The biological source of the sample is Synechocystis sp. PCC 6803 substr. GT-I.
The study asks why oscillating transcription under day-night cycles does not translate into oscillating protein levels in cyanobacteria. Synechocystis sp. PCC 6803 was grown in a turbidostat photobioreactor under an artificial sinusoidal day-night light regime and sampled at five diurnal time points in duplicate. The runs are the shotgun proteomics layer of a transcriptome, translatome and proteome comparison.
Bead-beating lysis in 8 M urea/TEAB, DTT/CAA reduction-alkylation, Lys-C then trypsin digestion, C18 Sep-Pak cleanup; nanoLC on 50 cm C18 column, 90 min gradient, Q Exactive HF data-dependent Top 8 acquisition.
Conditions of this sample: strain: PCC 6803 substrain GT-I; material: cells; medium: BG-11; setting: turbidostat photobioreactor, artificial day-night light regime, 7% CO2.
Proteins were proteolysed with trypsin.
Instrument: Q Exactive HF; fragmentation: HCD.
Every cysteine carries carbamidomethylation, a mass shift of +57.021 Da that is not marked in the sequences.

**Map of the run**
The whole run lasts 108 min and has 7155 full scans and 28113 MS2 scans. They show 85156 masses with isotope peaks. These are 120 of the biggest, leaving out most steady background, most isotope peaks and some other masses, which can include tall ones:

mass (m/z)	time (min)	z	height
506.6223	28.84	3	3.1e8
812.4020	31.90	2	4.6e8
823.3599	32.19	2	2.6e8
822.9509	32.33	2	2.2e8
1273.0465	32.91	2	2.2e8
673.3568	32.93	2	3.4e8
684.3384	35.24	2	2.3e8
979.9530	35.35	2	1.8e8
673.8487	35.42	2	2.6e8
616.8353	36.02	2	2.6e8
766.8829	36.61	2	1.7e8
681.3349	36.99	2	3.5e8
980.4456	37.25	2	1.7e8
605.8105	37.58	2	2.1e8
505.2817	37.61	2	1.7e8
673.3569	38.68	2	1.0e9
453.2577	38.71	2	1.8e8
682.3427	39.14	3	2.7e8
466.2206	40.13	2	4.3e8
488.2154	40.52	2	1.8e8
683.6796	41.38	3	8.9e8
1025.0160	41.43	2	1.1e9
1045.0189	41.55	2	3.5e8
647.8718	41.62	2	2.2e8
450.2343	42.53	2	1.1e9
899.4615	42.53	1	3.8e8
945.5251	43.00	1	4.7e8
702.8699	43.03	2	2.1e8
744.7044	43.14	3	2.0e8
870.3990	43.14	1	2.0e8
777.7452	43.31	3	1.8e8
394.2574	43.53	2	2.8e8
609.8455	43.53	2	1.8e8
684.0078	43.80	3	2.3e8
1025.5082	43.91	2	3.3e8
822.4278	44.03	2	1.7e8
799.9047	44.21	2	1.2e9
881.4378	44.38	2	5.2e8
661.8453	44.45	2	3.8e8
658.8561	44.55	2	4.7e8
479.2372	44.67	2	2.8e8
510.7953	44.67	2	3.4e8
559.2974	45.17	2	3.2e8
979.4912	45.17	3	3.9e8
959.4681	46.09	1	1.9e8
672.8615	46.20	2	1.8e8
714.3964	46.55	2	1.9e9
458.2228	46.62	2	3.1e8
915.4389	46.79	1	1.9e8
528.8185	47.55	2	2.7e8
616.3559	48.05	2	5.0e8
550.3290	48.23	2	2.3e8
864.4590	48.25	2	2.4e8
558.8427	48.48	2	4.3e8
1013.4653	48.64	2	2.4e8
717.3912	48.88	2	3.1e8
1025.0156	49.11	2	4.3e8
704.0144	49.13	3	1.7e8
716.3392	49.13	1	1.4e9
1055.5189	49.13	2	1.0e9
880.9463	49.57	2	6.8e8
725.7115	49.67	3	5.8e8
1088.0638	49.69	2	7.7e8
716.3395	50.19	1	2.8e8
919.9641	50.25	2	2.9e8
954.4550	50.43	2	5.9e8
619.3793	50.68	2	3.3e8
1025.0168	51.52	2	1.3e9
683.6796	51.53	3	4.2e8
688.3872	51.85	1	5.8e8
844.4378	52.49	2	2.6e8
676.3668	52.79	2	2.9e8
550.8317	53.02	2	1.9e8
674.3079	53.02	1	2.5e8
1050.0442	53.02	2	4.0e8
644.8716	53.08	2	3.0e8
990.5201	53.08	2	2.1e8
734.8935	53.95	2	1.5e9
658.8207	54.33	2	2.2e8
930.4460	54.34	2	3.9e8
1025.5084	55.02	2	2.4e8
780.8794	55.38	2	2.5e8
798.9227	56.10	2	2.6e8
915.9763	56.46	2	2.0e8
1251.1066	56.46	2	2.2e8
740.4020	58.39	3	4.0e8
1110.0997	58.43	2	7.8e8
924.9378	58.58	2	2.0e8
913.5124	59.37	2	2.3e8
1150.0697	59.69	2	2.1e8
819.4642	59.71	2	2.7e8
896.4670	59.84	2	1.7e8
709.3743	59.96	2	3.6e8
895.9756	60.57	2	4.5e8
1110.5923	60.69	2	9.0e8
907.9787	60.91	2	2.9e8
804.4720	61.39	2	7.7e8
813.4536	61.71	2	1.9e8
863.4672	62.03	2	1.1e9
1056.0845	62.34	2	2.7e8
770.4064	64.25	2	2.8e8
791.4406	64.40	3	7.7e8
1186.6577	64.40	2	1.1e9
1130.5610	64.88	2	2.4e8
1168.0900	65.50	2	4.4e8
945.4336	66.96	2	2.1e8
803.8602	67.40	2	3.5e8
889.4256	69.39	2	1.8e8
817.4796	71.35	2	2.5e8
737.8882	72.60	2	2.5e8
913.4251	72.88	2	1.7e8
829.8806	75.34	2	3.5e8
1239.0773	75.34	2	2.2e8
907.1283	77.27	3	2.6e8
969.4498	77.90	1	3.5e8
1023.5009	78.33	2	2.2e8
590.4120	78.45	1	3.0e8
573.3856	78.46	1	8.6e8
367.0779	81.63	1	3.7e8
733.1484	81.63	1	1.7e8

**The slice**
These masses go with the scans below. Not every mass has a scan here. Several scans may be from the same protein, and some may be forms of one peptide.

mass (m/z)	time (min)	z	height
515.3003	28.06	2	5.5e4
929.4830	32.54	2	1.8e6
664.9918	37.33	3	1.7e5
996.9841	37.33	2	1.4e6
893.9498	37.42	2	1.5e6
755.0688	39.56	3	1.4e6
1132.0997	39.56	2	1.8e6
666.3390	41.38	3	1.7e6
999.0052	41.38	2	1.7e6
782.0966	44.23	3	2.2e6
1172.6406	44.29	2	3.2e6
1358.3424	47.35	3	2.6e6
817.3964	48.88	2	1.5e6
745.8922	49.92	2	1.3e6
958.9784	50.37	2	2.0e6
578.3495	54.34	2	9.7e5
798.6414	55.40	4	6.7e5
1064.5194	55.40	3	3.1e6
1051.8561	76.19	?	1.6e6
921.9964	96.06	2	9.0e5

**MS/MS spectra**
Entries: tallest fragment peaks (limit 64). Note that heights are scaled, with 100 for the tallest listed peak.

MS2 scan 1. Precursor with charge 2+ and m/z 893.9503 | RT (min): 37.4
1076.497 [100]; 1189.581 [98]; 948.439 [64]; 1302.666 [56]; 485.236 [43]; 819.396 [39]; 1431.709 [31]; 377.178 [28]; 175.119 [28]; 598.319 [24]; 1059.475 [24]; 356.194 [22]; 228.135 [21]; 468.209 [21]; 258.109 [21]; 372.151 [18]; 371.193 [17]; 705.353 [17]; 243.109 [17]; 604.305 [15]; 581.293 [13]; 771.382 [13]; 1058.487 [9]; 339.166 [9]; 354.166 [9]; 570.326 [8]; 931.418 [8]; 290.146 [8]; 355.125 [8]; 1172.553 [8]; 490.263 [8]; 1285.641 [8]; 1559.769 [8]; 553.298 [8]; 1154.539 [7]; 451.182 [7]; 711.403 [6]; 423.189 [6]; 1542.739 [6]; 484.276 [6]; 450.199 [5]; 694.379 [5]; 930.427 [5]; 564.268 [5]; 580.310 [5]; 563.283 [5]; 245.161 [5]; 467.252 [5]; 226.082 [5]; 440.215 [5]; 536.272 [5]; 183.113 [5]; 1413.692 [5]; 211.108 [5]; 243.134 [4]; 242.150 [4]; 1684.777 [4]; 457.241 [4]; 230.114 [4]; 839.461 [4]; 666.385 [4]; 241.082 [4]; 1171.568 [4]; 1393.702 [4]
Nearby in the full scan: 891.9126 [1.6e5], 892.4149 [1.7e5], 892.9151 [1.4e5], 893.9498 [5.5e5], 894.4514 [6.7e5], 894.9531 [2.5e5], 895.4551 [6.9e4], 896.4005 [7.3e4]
Peak identities:
1076.497 y(9)
1189.581 y(10)
948.439 y(8)
1302.666 y(11)
485.236 b(4)
819.396 y(7)
1431.709 y(12)
377.178 y(3)
175.119 y(1)
598.319 b(5)
1059.475 y(9)-17
356.194 b(3)
228.135 b(2)
468.209 b(4)-17
258.109 internal-QE
372.151 internal-NQE
371.193 internal-QEL
705.353 y(6)
243.109 internal-NQ
604.305 y(5)
581.293 b(5)-17
771.382 y(13)-18^2
1058.487 y(9)-18
339.166 b(3)-17
570.326 a(5)
931.418 y(8)-17
290.146 y(2)
1172.553 y(10)-17
490.263 y(4)
1285.641 y(11)-17
1559.769 y(13)
711.403 b(6)
1542.739 y(13)-17
484.276 internal-QELL
694.379 b(6)-17
930.427 y(8)-18
580.310 b(5)-18
1413.692 y(12)-18
211.108 b(2)-17
243.134 internal-EL
242.150 internal-LQ
457.241 a(4)
230.114 internal-QE-28
839.461 b(7)
1171.568 y(10)-18
1393.702 b(12)-17
Rank 1: LNQELLQENTNLSDR
Confidence: 99%
From: DNA ligase (lig, P73196)

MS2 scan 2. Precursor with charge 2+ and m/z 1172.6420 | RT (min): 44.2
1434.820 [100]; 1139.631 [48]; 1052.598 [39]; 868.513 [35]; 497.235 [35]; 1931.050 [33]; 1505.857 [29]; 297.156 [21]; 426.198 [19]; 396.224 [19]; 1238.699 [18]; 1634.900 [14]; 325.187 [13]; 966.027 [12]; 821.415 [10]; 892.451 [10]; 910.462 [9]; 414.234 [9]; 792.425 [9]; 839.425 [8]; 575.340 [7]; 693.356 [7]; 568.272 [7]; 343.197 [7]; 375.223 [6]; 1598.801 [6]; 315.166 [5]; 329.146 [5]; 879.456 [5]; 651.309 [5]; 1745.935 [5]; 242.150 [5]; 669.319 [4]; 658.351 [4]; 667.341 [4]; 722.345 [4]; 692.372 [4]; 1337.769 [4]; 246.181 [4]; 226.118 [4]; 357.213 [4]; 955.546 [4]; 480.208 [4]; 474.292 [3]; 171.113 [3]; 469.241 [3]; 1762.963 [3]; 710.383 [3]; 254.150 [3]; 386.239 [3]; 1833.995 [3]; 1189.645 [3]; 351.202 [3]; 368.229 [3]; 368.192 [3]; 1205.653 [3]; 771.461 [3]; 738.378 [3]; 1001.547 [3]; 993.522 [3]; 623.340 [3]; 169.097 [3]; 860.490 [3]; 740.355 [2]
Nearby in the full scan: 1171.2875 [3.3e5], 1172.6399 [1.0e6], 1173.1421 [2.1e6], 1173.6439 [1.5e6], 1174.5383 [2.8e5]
Peak identities:
1434.820 y(14)
1139.631 y(11)
1052.598 y(10)
868.513 y(8)
497.235 internal-PAQEA
1931.050 y(19)
1505.857 y(15)
297.156 internal-PAQ
426.198 internal-PAQE
396.224 b(5)-18
1238.699 y(12)
1634.900 y(16)
325.187 b(4)-18
966.027 y(19)^2
821.415 b(9)-18
892.451 b(10)-18
910.462 b(10)
414.234 b(5)
839.425 b(9)
575.340 y(5)
693.356 b(8)-17
343.197 b(4)
375.223 y(3)
329.146 internal-AQE
1745.935 y(17)-17
242.150 b(3)
692.372 b(8)-18
1337.769 y(13)
246.181 y(2)
357.213 y(3)-18
955.546 y(9)
474.292 y(4)
171.113 b(2)
1762.963 y(17)
710.383 b(8)
386.239 a(5)
1833.995 y(18)
368.192 internal-APAQ
1205.653 b(13)
771.461 y(7)
1001.547 y(20)^2
623.340 internal-PPVTVE
169.097 internal-AP
Rank 1: AVATAPAQEAPVVSPSPPVTVEVK
Confidence: 99%
From: DNA ligase (lig, P73196)

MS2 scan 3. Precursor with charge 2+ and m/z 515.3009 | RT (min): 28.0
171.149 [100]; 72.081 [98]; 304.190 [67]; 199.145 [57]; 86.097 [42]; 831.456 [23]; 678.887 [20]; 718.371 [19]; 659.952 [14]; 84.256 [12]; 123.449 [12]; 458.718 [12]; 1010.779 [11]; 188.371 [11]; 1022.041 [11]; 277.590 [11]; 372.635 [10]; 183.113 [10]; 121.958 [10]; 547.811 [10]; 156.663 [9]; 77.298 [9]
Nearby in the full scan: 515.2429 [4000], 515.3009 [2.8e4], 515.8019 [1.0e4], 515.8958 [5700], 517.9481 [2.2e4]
Peak identities:
171.149 a(2)
72.081 immonium V
199.145 b(2)
86.097 immonium L/I
831.456 y(7)
718.371 y(6)
Rank 1: VVLNETINK
Confidence: 90%
From: Large ribosomal subunit protein bL9 (rplI, P42352)

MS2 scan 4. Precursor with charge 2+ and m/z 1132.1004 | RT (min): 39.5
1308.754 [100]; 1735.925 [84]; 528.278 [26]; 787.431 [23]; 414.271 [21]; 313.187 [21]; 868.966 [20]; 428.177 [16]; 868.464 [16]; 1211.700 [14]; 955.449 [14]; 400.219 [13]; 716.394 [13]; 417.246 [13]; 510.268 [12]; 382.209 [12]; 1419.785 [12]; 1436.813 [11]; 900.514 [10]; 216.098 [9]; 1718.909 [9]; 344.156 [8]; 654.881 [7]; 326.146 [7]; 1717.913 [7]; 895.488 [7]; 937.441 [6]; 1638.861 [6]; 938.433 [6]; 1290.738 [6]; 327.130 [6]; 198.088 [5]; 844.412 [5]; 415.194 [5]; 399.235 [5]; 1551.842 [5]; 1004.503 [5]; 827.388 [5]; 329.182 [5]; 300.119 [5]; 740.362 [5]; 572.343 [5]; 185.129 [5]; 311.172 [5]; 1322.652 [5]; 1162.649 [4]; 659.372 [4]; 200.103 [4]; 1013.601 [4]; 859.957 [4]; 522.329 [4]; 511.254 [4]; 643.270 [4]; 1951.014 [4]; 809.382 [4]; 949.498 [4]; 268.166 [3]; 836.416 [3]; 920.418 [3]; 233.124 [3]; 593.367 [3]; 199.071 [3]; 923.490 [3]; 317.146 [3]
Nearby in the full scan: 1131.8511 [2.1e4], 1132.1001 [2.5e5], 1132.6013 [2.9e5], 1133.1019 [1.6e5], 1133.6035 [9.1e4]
Peak identities:
1308.754 y(14)
1735.925 y(18)
528.278 b(5)
787.431 y(9)
414.271 y(4)
313.187 b(3)
868.966 y(18)^2 M+1
428.177 internal-QPSD
868.464 y(18)^2
1211.700 y(13)
955.449 b(9)
400.219 b(4)
716.394 y(8)
510.268 b(5)-18
382.209 b(4)-18
1419.785 y(15)-17
1436.813 y(15)
900.514 y(10)
216.098 internal-QS
1718.909 y(18)-17
344.156 internal-QSQ
654.881 y(14)^2
326.146 internal-QSQ-18
1717.913 y(18)-18
937.441 b(9)-18
1638.861 y(17)
1290.738 y(14)-18
198.088 internal-QS-18
415.194 internal-AQSQ
1551.842 y(16)
827.388 b(8)
329.182 internal-IAGS
300.119 internal-PSD
572.343 y(6)
185.129 b(2)
659.372 y(7)
200.103 internal-AQ
1013.601 y(11)
859.957 y(18)-17^2
522.329 internal-PPTLI
511.254 b(5)-17
1951.014 y(20)
809.382 b(8)-18
268.166 internal-PAV
593.367 internal-PPTLIA
923.490 y(19)-18^2
Rank 1: LAQSQPSDQPPTLIAGSGTPAVK
Confidence: 99%
From: DNA ligase (lig, P73196)

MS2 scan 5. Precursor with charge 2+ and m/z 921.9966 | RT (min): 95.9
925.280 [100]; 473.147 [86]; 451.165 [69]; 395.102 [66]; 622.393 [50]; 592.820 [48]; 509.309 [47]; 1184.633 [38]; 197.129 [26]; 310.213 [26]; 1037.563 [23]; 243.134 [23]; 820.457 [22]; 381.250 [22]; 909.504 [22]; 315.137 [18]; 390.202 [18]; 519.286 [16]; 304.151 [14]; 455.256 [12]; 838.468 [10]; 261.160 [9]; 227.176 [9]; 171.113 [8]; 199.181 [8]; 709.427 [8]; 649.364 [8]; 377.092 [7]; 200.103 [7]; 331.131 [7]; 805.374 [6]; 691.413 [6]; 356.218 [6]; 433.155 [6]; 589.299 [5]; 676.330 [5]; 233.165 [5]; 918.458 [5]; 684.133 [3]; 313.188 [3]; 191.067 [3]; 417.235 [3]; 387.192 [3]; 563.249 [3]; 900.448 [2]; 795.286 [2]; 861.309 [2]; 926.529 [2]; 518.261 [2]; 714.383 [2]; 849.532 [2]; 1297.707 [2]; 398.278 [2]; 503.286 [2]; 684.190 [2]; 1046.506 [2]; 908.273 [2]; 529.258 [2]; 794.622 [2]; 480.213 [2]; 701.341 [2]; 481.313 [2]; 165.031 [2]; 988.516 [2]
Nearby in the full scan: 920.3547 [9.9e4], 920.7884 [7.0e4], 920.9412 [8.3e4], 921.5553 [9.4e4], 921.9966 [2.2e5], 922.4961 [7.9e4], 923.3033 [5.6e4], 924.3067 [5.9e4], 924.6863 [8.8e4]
Peak identities:
622.393 b(6)
509.309 b(5)
1184.633 b(11)
197.129 b(2)
310.213 b(3)
1037.563 b(10)
820.457 b(8)-18
381.250 b(4)
909.504 b(9)
390.202 internal-FLE
304.151 y(3)
838.468 b(8)
709.427 b(7)
691.413 b(7)-18
356.218 internal-LEL
313.188 internal-IAQ
191.067 y(2)
417.235 y(4)
518.261 internal-QFLE
1297.707 b(12)
503.286 internal-FLEL
481.313 a(5)
Rank 1: (+26.02)-LGIAQLSEAQFLELLGD
Confidence: 90%
From: DNA ligase (lig, P73196)

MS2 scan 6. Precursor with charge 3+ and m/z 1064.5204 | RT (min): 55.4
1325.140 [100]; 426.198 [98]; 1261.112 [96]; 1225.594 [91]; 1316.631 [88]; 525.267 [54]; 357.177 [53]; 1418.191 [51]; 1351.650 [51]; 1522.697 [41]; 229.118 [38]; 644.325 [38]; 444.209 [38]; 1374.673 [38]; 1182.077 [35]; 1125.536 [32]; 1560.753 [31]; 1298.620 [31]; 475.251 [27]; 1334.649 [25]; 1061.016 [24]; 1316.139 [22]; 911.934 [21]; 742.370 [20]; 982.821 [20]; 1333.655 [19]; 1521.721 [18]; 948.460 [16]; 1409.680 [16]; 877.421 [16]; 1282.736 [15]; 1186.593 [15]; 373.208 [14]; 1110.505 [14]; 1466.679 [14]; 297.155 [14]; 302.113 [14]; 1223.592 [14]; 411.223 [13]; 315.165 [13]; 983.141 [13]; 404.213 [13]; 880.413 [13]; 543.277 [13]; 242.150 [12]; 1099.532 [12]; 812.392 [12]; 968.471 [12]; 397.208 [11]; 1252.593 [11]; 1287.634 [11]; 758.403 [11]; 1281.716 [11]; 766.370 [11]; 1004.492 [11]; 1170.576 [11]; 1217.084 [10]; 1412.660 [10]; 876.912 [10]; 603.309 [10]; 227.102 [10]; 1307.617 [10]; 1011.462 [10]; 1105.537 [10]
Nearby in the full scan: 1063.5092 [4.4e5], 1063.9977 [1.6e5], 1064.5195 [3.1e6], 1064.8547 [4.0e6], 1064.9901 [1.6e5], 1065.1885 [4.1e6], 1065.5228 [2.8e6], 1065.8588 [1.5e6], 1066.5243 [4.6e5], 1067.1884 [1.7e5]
Peak identities:
1325.140 y(23)^2
426.198 b(4)-18
1261.112 y(22)^2
1225.594 y(21)^2
1316.631 y(23)-17^2
525.267 b(5)-18
357.177 b(3)
1418.191 y(25)^2
1351.650 y(11)
229.118 b(2)
444.209 b(4)
1374.673 y(24)^2
1182.077 y(20)^2
1125.536 y(19)^2
475.251 y(4)
1061.016 y(18)^2
1316.139 y(23)-18^2
911.934 y(15)^2
742.370 b(7)
1409.680 y(25)-17^2
1110.505 y(9)
1466.679 y(12)
297.155 internal-QSV-18
1223.592 y(10)
315.165 internal-QSV
404.213 y(3)
880.413 y(7)
543.277 b(5)
242.150 internal-LQ
968.471 y(16)^2
1252.593 y(22)-17^2
766.370 y(6)
1217.084 y(21)-17^2
603.309 y(5)
Rank 1: DLQSVQASLENALAERN(+0.98)QLTENYQAQEK
Confidence: 85%
Runners-up: DLQSVQASLENALAERNQ(+0.98)LTENYQAQEK, 10%
Too few site-determining ions to place the modification firmly.
From: DNA ligase (lig, P73196)

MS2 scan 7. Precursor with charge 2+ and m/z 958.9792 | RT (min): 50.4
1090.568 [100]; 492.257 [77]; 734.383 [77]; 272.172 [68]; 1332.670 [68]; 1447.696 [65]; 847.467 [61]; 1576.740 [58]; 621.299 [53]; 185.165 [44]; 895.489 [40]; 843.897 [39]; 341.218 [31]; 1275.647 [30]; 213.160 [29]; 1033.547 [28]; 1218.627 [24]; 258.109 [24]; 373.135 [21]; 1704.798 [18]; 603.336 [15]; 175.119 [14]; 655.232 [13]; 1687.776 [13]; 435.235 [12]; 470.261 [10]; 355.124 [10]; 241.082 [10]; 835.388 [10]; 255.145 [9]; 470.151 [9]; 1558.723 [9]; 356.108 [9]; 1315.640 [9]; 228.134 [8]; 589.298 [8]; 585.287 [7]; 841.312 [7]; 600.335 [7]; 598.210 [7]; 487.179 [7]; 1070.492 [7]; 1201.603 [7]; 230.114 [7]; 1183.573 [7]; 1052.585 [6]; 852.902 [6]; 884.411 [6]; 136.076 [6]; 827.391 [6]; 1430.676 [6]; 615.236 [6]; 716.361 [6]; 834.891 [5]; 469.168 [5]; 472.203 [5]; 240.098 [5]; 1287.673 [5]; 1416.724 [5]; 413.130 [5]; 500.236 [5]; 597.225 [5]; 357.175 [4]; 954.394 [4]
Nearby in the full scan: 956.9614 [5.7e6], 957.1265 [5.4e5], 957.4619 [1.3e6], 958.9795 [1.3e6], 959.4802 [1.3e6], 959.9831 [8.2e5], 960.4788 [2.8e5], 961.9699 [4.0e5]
Peak identities:
1090.568 y(9)
492.257 y(4)
734.383 y(6)
272.172 y(2)
1332.670 y(12)
1447.696 y(13)
847.467 y(7)
1576.740 y(14)
621.299 y(5)
185.165 a(2)
843.897 y(15)-18^2
341.218 b(3)
1275.647 y(11)
213.160 b(2)
1033.547 y(8)
1218.627 y(10)
258.109 internal-QE
373.135 internal-QED
1704.798 y(15)
175.119 y(1)
1687.776 y(15)-17
435.235 y(3)
470.261 b(4)
355.124 internal-QED-18
255.145 y(2)-17
1558.723 y(14)-18
1315.640 y(12)-17
228.134 internal-VQ
585.287 b(5)
1070.492 b(10)
1201.603 y(10)-17
230.114 internal-QE-28
1183.573 b(11)
852.902 y(15)^2
884.411 b(9)
136.076 immonium Y
827.391 b(8)
1430.676 y(13)-17
472.203 internal-VQED
240.098 internal-QE-18
357.175 internal-VQE
Rank 1: LVQEDGGQGWILEGYPR
Confidence: 99%
From: Adenylate kinase 2 (adk2, P72641)

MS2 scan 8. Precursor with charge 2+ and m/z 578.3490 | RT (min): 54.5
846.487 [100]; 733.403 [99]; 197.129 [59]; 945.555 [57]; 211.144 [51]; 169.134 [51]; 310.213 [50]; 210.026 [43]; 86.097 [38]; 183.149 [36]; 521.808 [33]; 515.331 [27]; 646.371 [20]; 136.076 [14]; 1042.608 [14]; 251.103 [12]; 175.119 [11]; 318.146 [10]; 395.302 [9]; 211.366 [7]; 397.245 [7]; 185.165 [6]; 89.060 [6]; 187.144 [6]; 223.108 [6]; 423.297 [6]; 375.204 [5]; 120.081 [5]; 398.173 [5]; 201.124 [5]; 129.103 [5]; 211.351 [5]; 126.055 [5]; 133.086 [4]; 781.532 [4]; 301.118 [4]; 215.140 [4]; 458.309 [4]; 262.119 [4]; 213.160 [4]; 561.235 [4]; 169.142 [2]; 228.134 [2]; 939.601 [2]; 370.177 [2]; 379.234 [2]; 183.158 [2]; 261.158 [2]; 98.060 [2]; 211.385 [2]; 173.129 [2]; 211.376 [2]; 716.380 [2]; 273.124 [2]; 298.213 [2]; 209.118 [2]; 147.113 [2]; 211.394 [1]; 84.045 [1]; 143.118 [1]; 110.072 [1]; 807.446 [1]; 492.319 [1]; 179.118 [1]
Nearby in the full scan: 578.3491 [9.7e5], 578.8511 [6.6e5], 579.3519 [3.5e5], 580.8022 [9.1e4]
Peak identities:
846.487 y(8)
733.403 y(7)
197.129 internal-PV
945.555 y(9)
211.144 b(2)
169.134 internal-PV-28
310.213 b(3)
86.097 immonium L/I
183.149 a(2)
521.808 y(10)^2
515.331 y(5)
646.371 y(6)
1042.608 y(10)
175.119 y(1)
395.302 a(4)
397.245 internal-PVIS
185.165 internal-VI-28
423.297 b(4)
201.124 internal-IS
458.309 y(4)
213.160 internal-VI
228.134 internal-GGI
173.129 internal-IS-28
716.380 y(7)-17
492.319 b(5)-18
Rank 1: LPVISMGGILR
Confidence: 99%
From: Adenylate kinase 2 (adk2, P72641)

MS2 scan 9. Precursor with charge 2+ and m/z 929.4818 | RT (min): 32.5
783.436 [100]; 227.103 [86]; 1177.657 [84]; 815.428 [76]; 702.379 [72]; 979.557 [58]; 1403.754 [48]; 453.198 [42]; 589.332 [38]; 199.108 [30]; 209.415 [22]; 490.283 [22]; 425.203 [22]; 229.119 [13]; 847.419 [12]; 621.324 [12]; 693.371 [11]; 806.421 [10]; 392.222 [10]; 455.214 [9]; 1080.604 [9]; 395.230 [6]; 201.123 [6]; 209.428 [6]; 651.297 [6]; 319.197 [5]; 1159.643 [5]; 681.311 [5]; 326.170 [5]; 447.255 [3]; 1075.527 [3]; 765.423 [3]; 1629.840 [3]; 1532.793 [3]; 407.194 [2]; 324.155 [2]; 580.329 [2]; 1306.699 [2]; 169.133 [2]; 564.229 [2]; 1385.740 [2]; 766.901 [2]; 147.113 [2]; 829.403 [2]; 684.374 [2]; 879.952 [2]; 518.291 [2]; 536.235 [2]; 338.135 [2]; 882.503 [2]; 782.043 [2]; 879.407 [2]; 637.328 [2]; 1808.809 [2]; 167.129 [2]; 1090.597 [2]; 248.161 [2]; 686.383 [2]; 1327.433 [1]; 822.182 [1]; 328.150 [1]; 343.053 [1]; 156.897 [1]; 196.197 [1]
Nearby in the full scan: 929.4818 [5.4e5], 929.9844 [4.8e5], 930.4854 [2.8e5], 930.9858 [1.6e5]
Peak identities:
783.436 y(8)
227.103 internal-EP
1177.657 y(12)
815.428 y(16)^2
702.379 y(14)^2
979.557 y(10)
1403.754 y(14)
453.198 internal-EPEP
589.332 y(6)
199.108 internal-PT
490.283 y(10)^2
425.203 internal-PEPT
229.119 b(2)
621.324 internal-PEPTPV
693.371 y(14)-18^2
806.421 y(16)-18^2
455.214 b(4)
1080.604 y(11)
395.230 internal-PTPV
201.123 a(2)
651.297 internal-PEPEPT
319.197 y(3)
1159.643 y(12)-18
681.311 b(6)
326.170 b(3)
447.255 y(4)
1075.527 b(10)
765.423 y(8)-18
1629.840 y(16)
1532.793 y(15)
324.155 internal-PEP
580.329 y(12)-18^2
1306.699 y(13)
1385.740 y(14)-18
766.901 y(15)^2
147.113 y(1)
879.952 y(17)^2
518.291 y(5)
882.503 y(9)
879.407 b(8)
248.161 y(2)
686.383 y(7)
328.150 internal-EPT
Rank 1: VEPEPEPTPVPPAAQATK
Confidence: 99%
From: DNA ligase (lig, P73196)

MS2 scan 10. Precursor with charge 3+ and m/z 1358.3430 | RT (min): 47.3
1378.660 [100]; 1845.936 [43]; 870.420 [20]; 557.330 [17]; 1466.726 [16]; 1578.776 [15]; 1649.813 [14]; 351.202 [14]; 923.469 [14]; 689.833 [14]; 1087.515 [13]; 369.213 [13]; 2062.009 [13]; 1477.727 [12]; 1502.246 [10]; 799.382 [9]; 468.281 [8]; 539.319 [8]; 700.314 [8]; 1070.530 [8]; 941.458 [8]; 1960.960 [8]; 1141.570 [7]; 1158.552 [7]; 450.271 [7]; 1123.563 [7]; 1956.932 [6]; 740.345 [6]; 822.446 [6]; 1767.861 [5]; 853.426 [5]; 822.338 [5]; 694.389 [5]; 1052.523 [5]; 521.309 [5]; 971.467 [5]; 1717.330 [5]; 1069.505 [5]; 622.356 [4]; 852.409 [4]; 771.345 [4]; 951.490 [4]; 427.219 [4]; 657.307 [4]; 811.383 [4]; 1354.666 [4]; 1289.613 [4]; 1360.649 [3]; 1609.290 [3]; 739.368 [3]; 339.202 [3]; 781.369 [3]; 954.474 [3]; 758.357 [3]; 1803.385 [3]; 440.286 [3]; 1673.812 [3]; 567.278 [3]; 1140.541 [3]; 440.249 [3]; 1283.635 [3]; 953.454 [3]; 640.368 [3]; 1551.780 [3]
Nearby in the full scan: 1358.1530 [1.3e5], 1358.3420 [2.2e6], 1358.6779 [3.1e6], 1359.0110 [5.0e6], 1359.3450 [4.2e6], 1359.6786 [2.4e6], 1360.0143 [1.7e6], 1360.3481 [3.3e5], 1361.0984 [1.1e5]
Peak identities:
1378.660 y(13)
1845.936 y(18)
557.330 y(5)
1466.726 y(28)^2
1578.776 y(15)
1649.813 y(16)
351.202 b(4)-18
923.469 y(18)^2
689.833 y(13)^2
369.213 b(4)
2062.009 y(20)
1477.727 y(14)
1502.246 y(29)^2
468.281 b(5)
539.319 b(6)
1070.530 b(11)
1960.960 y(19)
1141.570 b(12)
450.271 b(5)-18
1123.563 b(12)-18
822.446 y(8)
1767.861 y(34)^2
694.389 y(6)
1052.523 b(11)-18
521.309 b(6)-18
971.467 b(10)
1717.330 y(33)^2
622.356 b(7)-18
951.490 y(9)
427.219 internal-PTVE
657.307 internal-PTVETE
1360.649 y(13)-18
1609.290 y(31)^2
739.368 y(14)^2
339.202 internal-APVA
1803.385 y(35)^2
440.286 a(5)
1673.812 y(32)^2
953.454 b(10)-18
640.368 b(7)
1551.780 y(30)^2
Rank 1: TVAPVATSEDVAPTVETETITDPVATVPSNEEGAHPLAEK
Confidence: 98%
From: DNA ligase (lig, P73196)

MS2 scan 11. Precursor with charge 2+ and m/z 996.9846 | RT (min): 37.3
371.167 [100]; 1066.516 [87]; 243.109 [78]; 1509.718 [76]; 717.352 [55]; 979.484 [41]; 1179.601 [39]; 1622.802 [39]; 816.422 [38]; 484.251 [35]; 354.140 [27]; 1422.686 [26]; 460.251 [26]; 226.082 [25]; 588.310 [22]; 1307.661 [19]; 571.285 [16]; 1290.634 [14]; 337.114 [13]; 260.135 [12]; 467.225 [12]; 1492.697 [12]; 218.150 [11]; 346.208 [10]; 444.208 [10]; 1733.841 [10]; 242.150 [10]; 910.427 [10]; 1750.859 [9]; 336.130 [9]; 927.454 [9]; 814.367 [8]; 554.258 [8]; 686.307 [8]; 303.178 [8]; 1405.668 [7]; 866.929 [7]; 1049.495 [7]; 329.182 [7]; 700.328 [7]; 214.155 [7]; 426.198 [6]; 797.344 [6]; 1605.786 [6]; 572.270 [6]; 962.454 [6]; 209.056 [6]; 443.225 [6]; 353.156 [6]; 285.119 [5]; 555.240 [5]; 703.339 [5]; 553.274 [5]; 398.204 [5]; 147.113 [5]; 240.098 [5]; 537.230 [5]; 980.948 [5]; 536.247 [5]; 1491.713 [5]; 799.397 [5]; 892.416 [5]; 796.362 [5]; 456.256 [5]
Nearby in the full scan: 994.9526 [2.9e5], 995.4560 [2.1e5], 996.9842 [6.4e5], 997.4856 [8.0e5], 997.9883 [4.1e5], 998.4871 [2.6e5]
Peak identities:
371.167 b(3)
1066.516 y(9)
243.109 b(2)
1509.718 y(13)
717.352 y(6)
979.484 y(8)
1179.601 y(10)
1622.802 y(14)
816.422 y(7)
484.251 b(4)
354.140 b(3)-17
1422.686 y(12)
460.251 y(4)
226.082 b(2)-17
588.310 y(5)
1307.661 y(11)
571.285 b(5)
1290.634 y(11)-17
467.225 b(4)-17
1492.697 y(13)-17
218.150 y(2)
346.208 y(3)
444.208 internal-QLSD
1733.841 y(15)-17
242.150 internal-QL
910.427 b(8)-17
1750.859 y(15)
927.454 b(8)
814.367 b(7)
554.258 b(5)-17
686.307 b(6)
1405.668 b(12)
866.929 y(15)-18^2
1049.495 y(9)-17
329.182 y(3)-17
700.328 y(6)-17
214.155 internal-QL-28
797.344 b(7)-17
1605.786 y(14)-17
962.454 y(8)-17
443.225 y(4)-17
353.156 b(3)-18
703.339 y(12)-17^2
553.274 b(5)-18
147.113 y(1)
1491.713 y(13)-18
799.397 y(7)-17
796.362 b(7)-18
456.256 a(4)
Rank 1: NQQLSDQLSYVEQNQAK
Confidence: 99%
From: DNA ligase (lig, P73196)

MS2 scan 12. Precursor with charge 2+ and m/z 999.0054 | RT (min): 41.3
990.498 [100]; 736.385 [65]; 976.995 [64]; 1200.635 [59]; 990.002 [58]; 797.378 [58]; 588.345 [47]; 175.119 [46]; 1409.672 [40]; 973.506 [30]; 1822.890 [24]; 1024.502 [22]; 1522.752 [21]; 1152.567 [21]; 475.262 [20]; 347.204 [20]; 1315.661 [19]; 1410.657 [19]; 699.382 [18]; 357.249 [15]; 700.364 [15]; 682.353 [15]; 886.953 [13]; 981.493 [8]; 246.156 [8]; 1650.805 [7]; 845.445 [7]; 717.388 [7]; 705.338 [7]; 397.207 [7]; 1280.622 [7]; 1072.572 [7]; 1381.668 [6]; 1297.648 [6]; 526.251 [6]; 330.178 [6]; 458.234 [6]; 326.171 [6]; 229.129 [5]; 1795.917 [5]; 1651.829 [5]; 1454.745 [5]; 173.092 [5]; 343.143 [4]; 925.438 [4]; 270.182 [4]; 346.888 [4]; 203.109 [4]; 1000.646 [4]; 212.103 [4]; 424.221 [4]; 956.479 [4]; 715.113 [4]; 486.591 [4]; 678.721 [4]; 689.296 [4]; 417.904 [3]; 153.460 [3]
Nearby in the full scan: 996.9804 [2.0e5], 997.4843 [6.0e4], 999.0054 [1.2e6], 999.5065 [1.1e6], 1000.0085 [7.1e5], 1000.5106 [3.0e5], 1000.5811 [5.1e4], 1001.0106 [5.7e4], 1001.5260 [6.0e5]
Peak identities:
990.498 precursor-17^2
736.385 y(12)^2
1200.635 y(10)
990.002 precursor-18^2
797.378 b(7)
588.345 y(5)
175.119 y(1)
1409.672 b(12)
973.506 y(8)
1822.890 b(16)
1024.502 b(9)
1522.752 b(13)
1152.567 b(10)
475.262 y(4)
347.204 y(3)
1315.661 y(11)
699.382 y(6)-18
700.364 y(6)-17
682.353 b(6)
886.953 y(15)^2
246.156 y(2)
1650.805 b(14)
845.445 y(7)
717.388 y(6)
705.338 b(12)^2
397.207 b(4)
1280.622 b(11)
1072.572 y(9)
1381.668 a(12)
1297.648 y(11)-18
526.251 b(5)
330.178 y(3)-17
458.234 y(4)-17
326.171 b(3)
229.129 y(2)-17
1454.745 y(12)-17
173.092 internal-TA
925.438 b(8)
956.479 y(8)-17
Rank 1: (-17.03)-QLTAERDQVQQELQTAR
Confidence: 99%
From: DNA ligase (lig, P73196)

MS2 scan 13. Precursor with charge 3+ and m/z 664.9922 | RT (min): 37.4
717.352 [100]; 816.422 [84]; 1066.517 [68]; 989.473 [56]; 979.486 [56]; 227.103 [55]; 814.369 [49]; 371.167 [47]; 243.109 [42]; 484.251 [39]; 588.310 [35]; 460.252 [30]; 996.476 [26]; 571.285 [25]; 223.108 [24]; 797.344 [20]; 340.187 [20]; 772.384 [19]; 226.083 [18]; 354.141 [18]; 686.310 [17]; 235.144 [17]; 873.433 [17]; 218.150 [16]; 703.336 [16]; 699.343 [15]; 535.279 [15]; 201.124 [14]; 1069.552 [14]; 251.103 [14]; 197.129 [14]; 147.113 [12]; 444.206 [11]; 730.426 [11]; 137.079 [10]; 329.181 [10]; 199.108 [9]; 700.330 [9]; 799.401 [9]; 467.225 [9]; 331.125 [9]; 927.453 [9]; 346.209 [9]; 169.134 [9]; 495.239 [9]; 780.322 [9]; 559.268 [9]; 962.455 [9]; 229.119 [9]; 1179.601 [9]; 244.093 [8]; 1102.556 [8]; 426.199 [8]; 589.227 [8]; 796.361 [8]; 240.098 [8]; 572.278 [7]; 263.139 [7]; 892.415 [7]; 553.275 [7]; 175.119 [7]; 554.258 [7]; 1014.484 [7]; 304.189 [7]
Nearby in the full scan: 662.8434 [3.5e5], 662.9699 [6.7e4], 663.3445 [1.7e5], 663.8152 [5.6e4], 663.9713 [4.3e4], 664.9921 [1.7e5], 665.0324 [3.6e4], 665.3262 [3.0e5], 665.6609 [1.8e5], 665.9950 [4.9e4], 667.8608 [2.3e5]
Same neutral mass as scan 11, at another charge and at about the same time. Shared peaks include scan 11's y(3), y(4), y(5), y(6), y(7), y(8), y(9) and y(10).
Peak identities:
717.352 y(6)
816.422 y(7)
1066.517 y(9)
979.486 y(8)
814.369 b(7)
371.167 b(3)
243.109 b(2)
484.251 b(4)
588.310 y(5)
460.252 y(4)
996.476 b(9)-18
571.285 b(5)
223.108 internal-SY-28
797.344 b(7)-17
226.083 b(2)-17
354.141 b(3)-17
686.310 b(6)
235.144 internal-YV-28
218.150 y(2)
703.336 y(12)-17^2
699.343 y(6)-18
201.124 y(2)-17
251.103 internal-SY
147.113 y(1)
444.206 internal-QLSD
329.181 y(3)-17
700.330 y(6)-17
799.401 y(7)-17
467.225 b(4)-17
331.125 internal-SDQ
927.453 b(8)
346.209 y(3)
962.455 y(8)-17
229.119 internal-VE
1179.601 y(10)
244.093 internal-DQ
796.361 b(7)-18
263.139 internal-YV
553.275 b(5)-18
554.258 b(5)-17
1014.484 b(9)
Rank 1: NQQLSDQLSYVEQNQAK
Confidence: 99%
From: DNA ligase (lig, P73196)
Probably co-isolated: PELPEVETVCR, charge 2, m/z 664.83; its peaks: y(1) 175.119, b(2) 227.103, b(3) 340.187, y(7) 892.415, y(8) 989.473, y(9) 1102.556

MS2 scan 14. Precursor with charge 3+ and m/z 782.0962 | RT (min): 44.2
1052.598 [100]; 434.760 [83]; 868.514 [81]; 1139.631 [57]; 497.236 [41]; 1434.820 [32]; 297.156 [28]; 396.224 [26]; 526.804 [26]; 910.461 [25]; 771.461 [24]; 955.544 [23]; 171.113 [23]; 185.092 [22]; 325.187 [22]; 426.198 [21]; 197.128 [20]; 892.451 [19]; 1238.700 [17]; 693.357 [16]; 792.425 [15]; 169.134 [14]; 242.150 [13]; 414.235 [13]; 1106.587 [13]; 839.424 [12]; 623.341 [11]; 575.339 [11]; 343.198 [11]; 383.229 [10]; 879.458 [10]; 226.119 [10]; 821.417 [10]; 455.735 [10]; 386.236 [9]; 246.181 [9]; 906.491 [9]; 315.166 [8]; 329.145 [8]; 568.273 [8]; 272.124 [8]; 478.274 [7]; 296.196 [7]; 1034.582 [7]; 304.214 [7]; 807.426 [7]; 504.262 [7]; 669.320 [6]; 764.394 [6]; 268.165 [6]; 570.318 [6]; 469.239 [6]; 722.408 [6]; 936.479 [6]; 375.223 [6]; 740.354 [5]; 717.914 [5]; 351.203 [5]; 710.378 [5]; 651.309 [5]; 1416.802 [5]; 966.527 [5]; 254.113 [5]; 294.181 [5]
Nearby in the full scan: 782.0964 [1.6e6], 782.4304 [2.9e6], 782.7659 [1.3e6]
The same neutral mass as scan 2, at another charge and at about the same time. Shared peaks include scan 2's y(5), y(7), y(8), y(9), y(10), y(11), y(12) and y(14).
Peak identities:
1052.598 y(10)
434.760 y(8)^2
868.514 y(8)
1139.631 y(11)
497.236 internal-PAQEA
1434.820 y(14)
297.156 internal-PAQ
396.224 b(5)-18
526.804 y(10)^2
910.461 b(10)
771.461 y(7)
955.544 y(9)
171.113 b(2)
185.092 internal-SP
325.187 b(4)-18
426.198 internal-PAQE
197.128 internal-PV
892.451 b(10)-18
1238.700 y(12)
693.357 b(8)-17
169.134 internal-PV-28
242.150 b(3)
414.235 b(5)
1106.587 b(12)
839.424 b(9)
623.341 internal-PPVTVE
575.339 y(5)
343.198 b(4)
383.229 internal-PVVS
821.417 b(9)-18
386.236 y(7)^2
246.181 y(2)
329.145 internal-AQE
272.124 internal-SPS
478.274 y(9)^2
296.196 internal-PVV
1034.582 y(10)-18
268.165 internal-APV
570.318 y(11)^2
375.223 y(3)
717.914 y(14)^2
710.378 b(8)
1416.802 y(14)-18
254.113 internal-SPS-18
294.181 internal-PPV
Rank 1: AVATAPAQEAPVVSPSPPVTVEVK
Confidence: 99%
From: DNA ligase (lig, P73196)

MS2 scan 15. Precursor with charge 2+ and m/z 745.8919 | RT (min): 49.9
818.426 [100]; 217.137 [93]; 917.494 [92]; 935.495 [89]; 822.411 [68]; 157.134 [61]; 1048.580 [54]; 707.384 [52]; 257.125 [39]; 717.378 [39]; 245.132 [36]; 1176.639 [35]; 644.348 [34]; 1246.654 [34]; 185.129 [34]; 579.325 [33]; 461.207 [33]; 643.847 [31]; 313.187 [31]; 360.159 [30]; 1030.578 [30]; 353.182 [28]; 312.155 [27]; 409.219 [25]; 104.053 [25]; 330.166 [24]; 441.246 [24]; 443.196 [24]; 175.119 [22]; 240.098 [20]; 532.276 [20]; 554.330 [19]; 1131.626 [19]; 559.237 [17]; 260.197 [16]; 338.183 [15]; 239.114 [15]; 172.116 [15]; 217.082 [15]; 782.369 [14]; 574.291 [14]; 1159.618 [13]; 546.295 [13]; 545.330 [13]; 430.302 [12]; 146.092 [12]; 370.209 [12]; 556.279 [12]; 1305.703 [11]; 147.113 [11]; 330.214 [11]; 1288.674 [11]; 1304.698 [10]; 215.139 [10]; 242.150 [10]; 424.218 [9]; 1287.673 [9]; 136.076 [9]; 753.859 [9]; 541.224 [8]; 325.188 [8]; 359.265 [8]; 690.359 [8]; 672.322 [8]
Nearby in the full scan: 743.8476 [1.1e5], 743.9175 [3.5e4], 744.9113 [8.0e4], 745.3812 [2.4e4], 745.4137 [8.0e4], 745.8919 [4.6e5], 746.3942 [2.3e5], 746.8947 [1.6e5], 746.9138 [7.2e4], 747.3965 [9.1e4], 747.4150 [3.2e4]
Peak identities:
818.426 y(8)
217.137 a(2)
917.494 y(9)
717.378 y(7)
245.132 b(2)
1246.654 y(12)
461.207 b(4)
360.159 b(3)
1030.578 y(10)
312.155 internal-LDT-18
104.053 immonium M
330.166 internal-LDT
443.196 b(4)-18
1131.626 y(11)
260.197 y(2)
574.291 b(5)
546.295 a(5)
545.330 y(5)
430.302 y(4)
556.279 b(5)-18
147.113 y(1)
359.265 y(3)
Rank 1: MLDTLVTGDDAVLK
Confidence: 99%
From: Acetate kinase (ackA, P73162)
Probably co-isolated: AIQQLLDQGLAYR, charge 2, m/z 744.91; its peaks: y(1) 175.119, b(2) 185.129, b(3) 313.187, y(2) 338.183, y(3) 409.219, b(4) 441.246, b(5) 554.330, y(5) 579.325, y(6) 707.384, y(7) 822.411, y(8) 935.495, y(9) 1048.580, y(10) 1176.639, y(11) 1304.698

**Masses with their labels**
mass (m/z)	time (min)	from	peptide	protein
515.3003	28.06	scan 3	VVLNETINK	rplI
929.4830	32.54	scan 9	VEPEPEPTPVPPAAQATK	lig
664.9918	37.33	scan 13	NQQLSDQLSYVEQNQAK	lig
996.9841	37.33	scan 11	NQQLSDQLSYVEQNQAK	lig
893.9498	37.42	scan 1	LNQELLQENTNLSDR	lig
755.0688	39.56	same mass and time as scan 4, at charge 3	LAQSQPSDQPPTLIAGSGTPAVK	lig
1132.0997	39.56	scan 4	LAQSQPSDQPPTLIAGSGTPAVK	lig
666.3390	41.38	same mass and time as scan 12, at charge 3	(-17.03)-QLTAERDQVQQELQTAR	lig
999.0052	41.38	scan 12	(-17.03)-QLTAERDQVQQELQTAR	lig
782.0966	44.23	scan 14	AVATAPAQEAPVVSPSPPVTVEVK	lig
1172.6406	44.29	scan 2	AVATAPAQEAPVVSPSPPVTVEVK	lig
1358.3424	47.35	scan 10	TVAPVATSEDVAPTVETETITDPVATVPSNEEGAHPLAEK	lig
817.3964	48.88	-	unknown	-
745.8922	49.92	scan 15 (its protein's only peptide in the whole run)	MLDTLVTGDDAVLK	ackA (rests on one peptide)
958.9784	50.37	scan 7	LVQEDGGQGWILEGYPR	adk2
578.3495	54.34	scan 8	LPVISMGGILR	adk2
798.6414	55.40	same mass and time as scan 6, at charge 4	DLQSVQASLENALAERN(+0.98)QLTENYQAQEK (site uncertain)	lig
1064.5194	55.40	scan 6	DLQSVQASLENALAERN(+0.98)QLTENYQAQEK (site uncertain)	lig
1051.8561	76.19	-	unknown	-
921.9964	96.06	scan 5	(+26.02)-LGIAQLSEAQFLELLGD	lig

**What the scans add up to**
- Scans 1, 2, 4, 5, 6, 9, 10, 11, 12, 13 and 14: 9 peptides of DNA ligase (lig, P73196). These scans cover residues 34-56, 83-110, 136-150, 175-191, 228-244, 362-385, 397-414, 453-492 and 546-562 of its 562 residues.
- Scans 7 and 8: 2 peptides of Adenylate kinase 2 (adk2, P72641). These scans cover residues 26-36 and 72-88 of its 181 residues.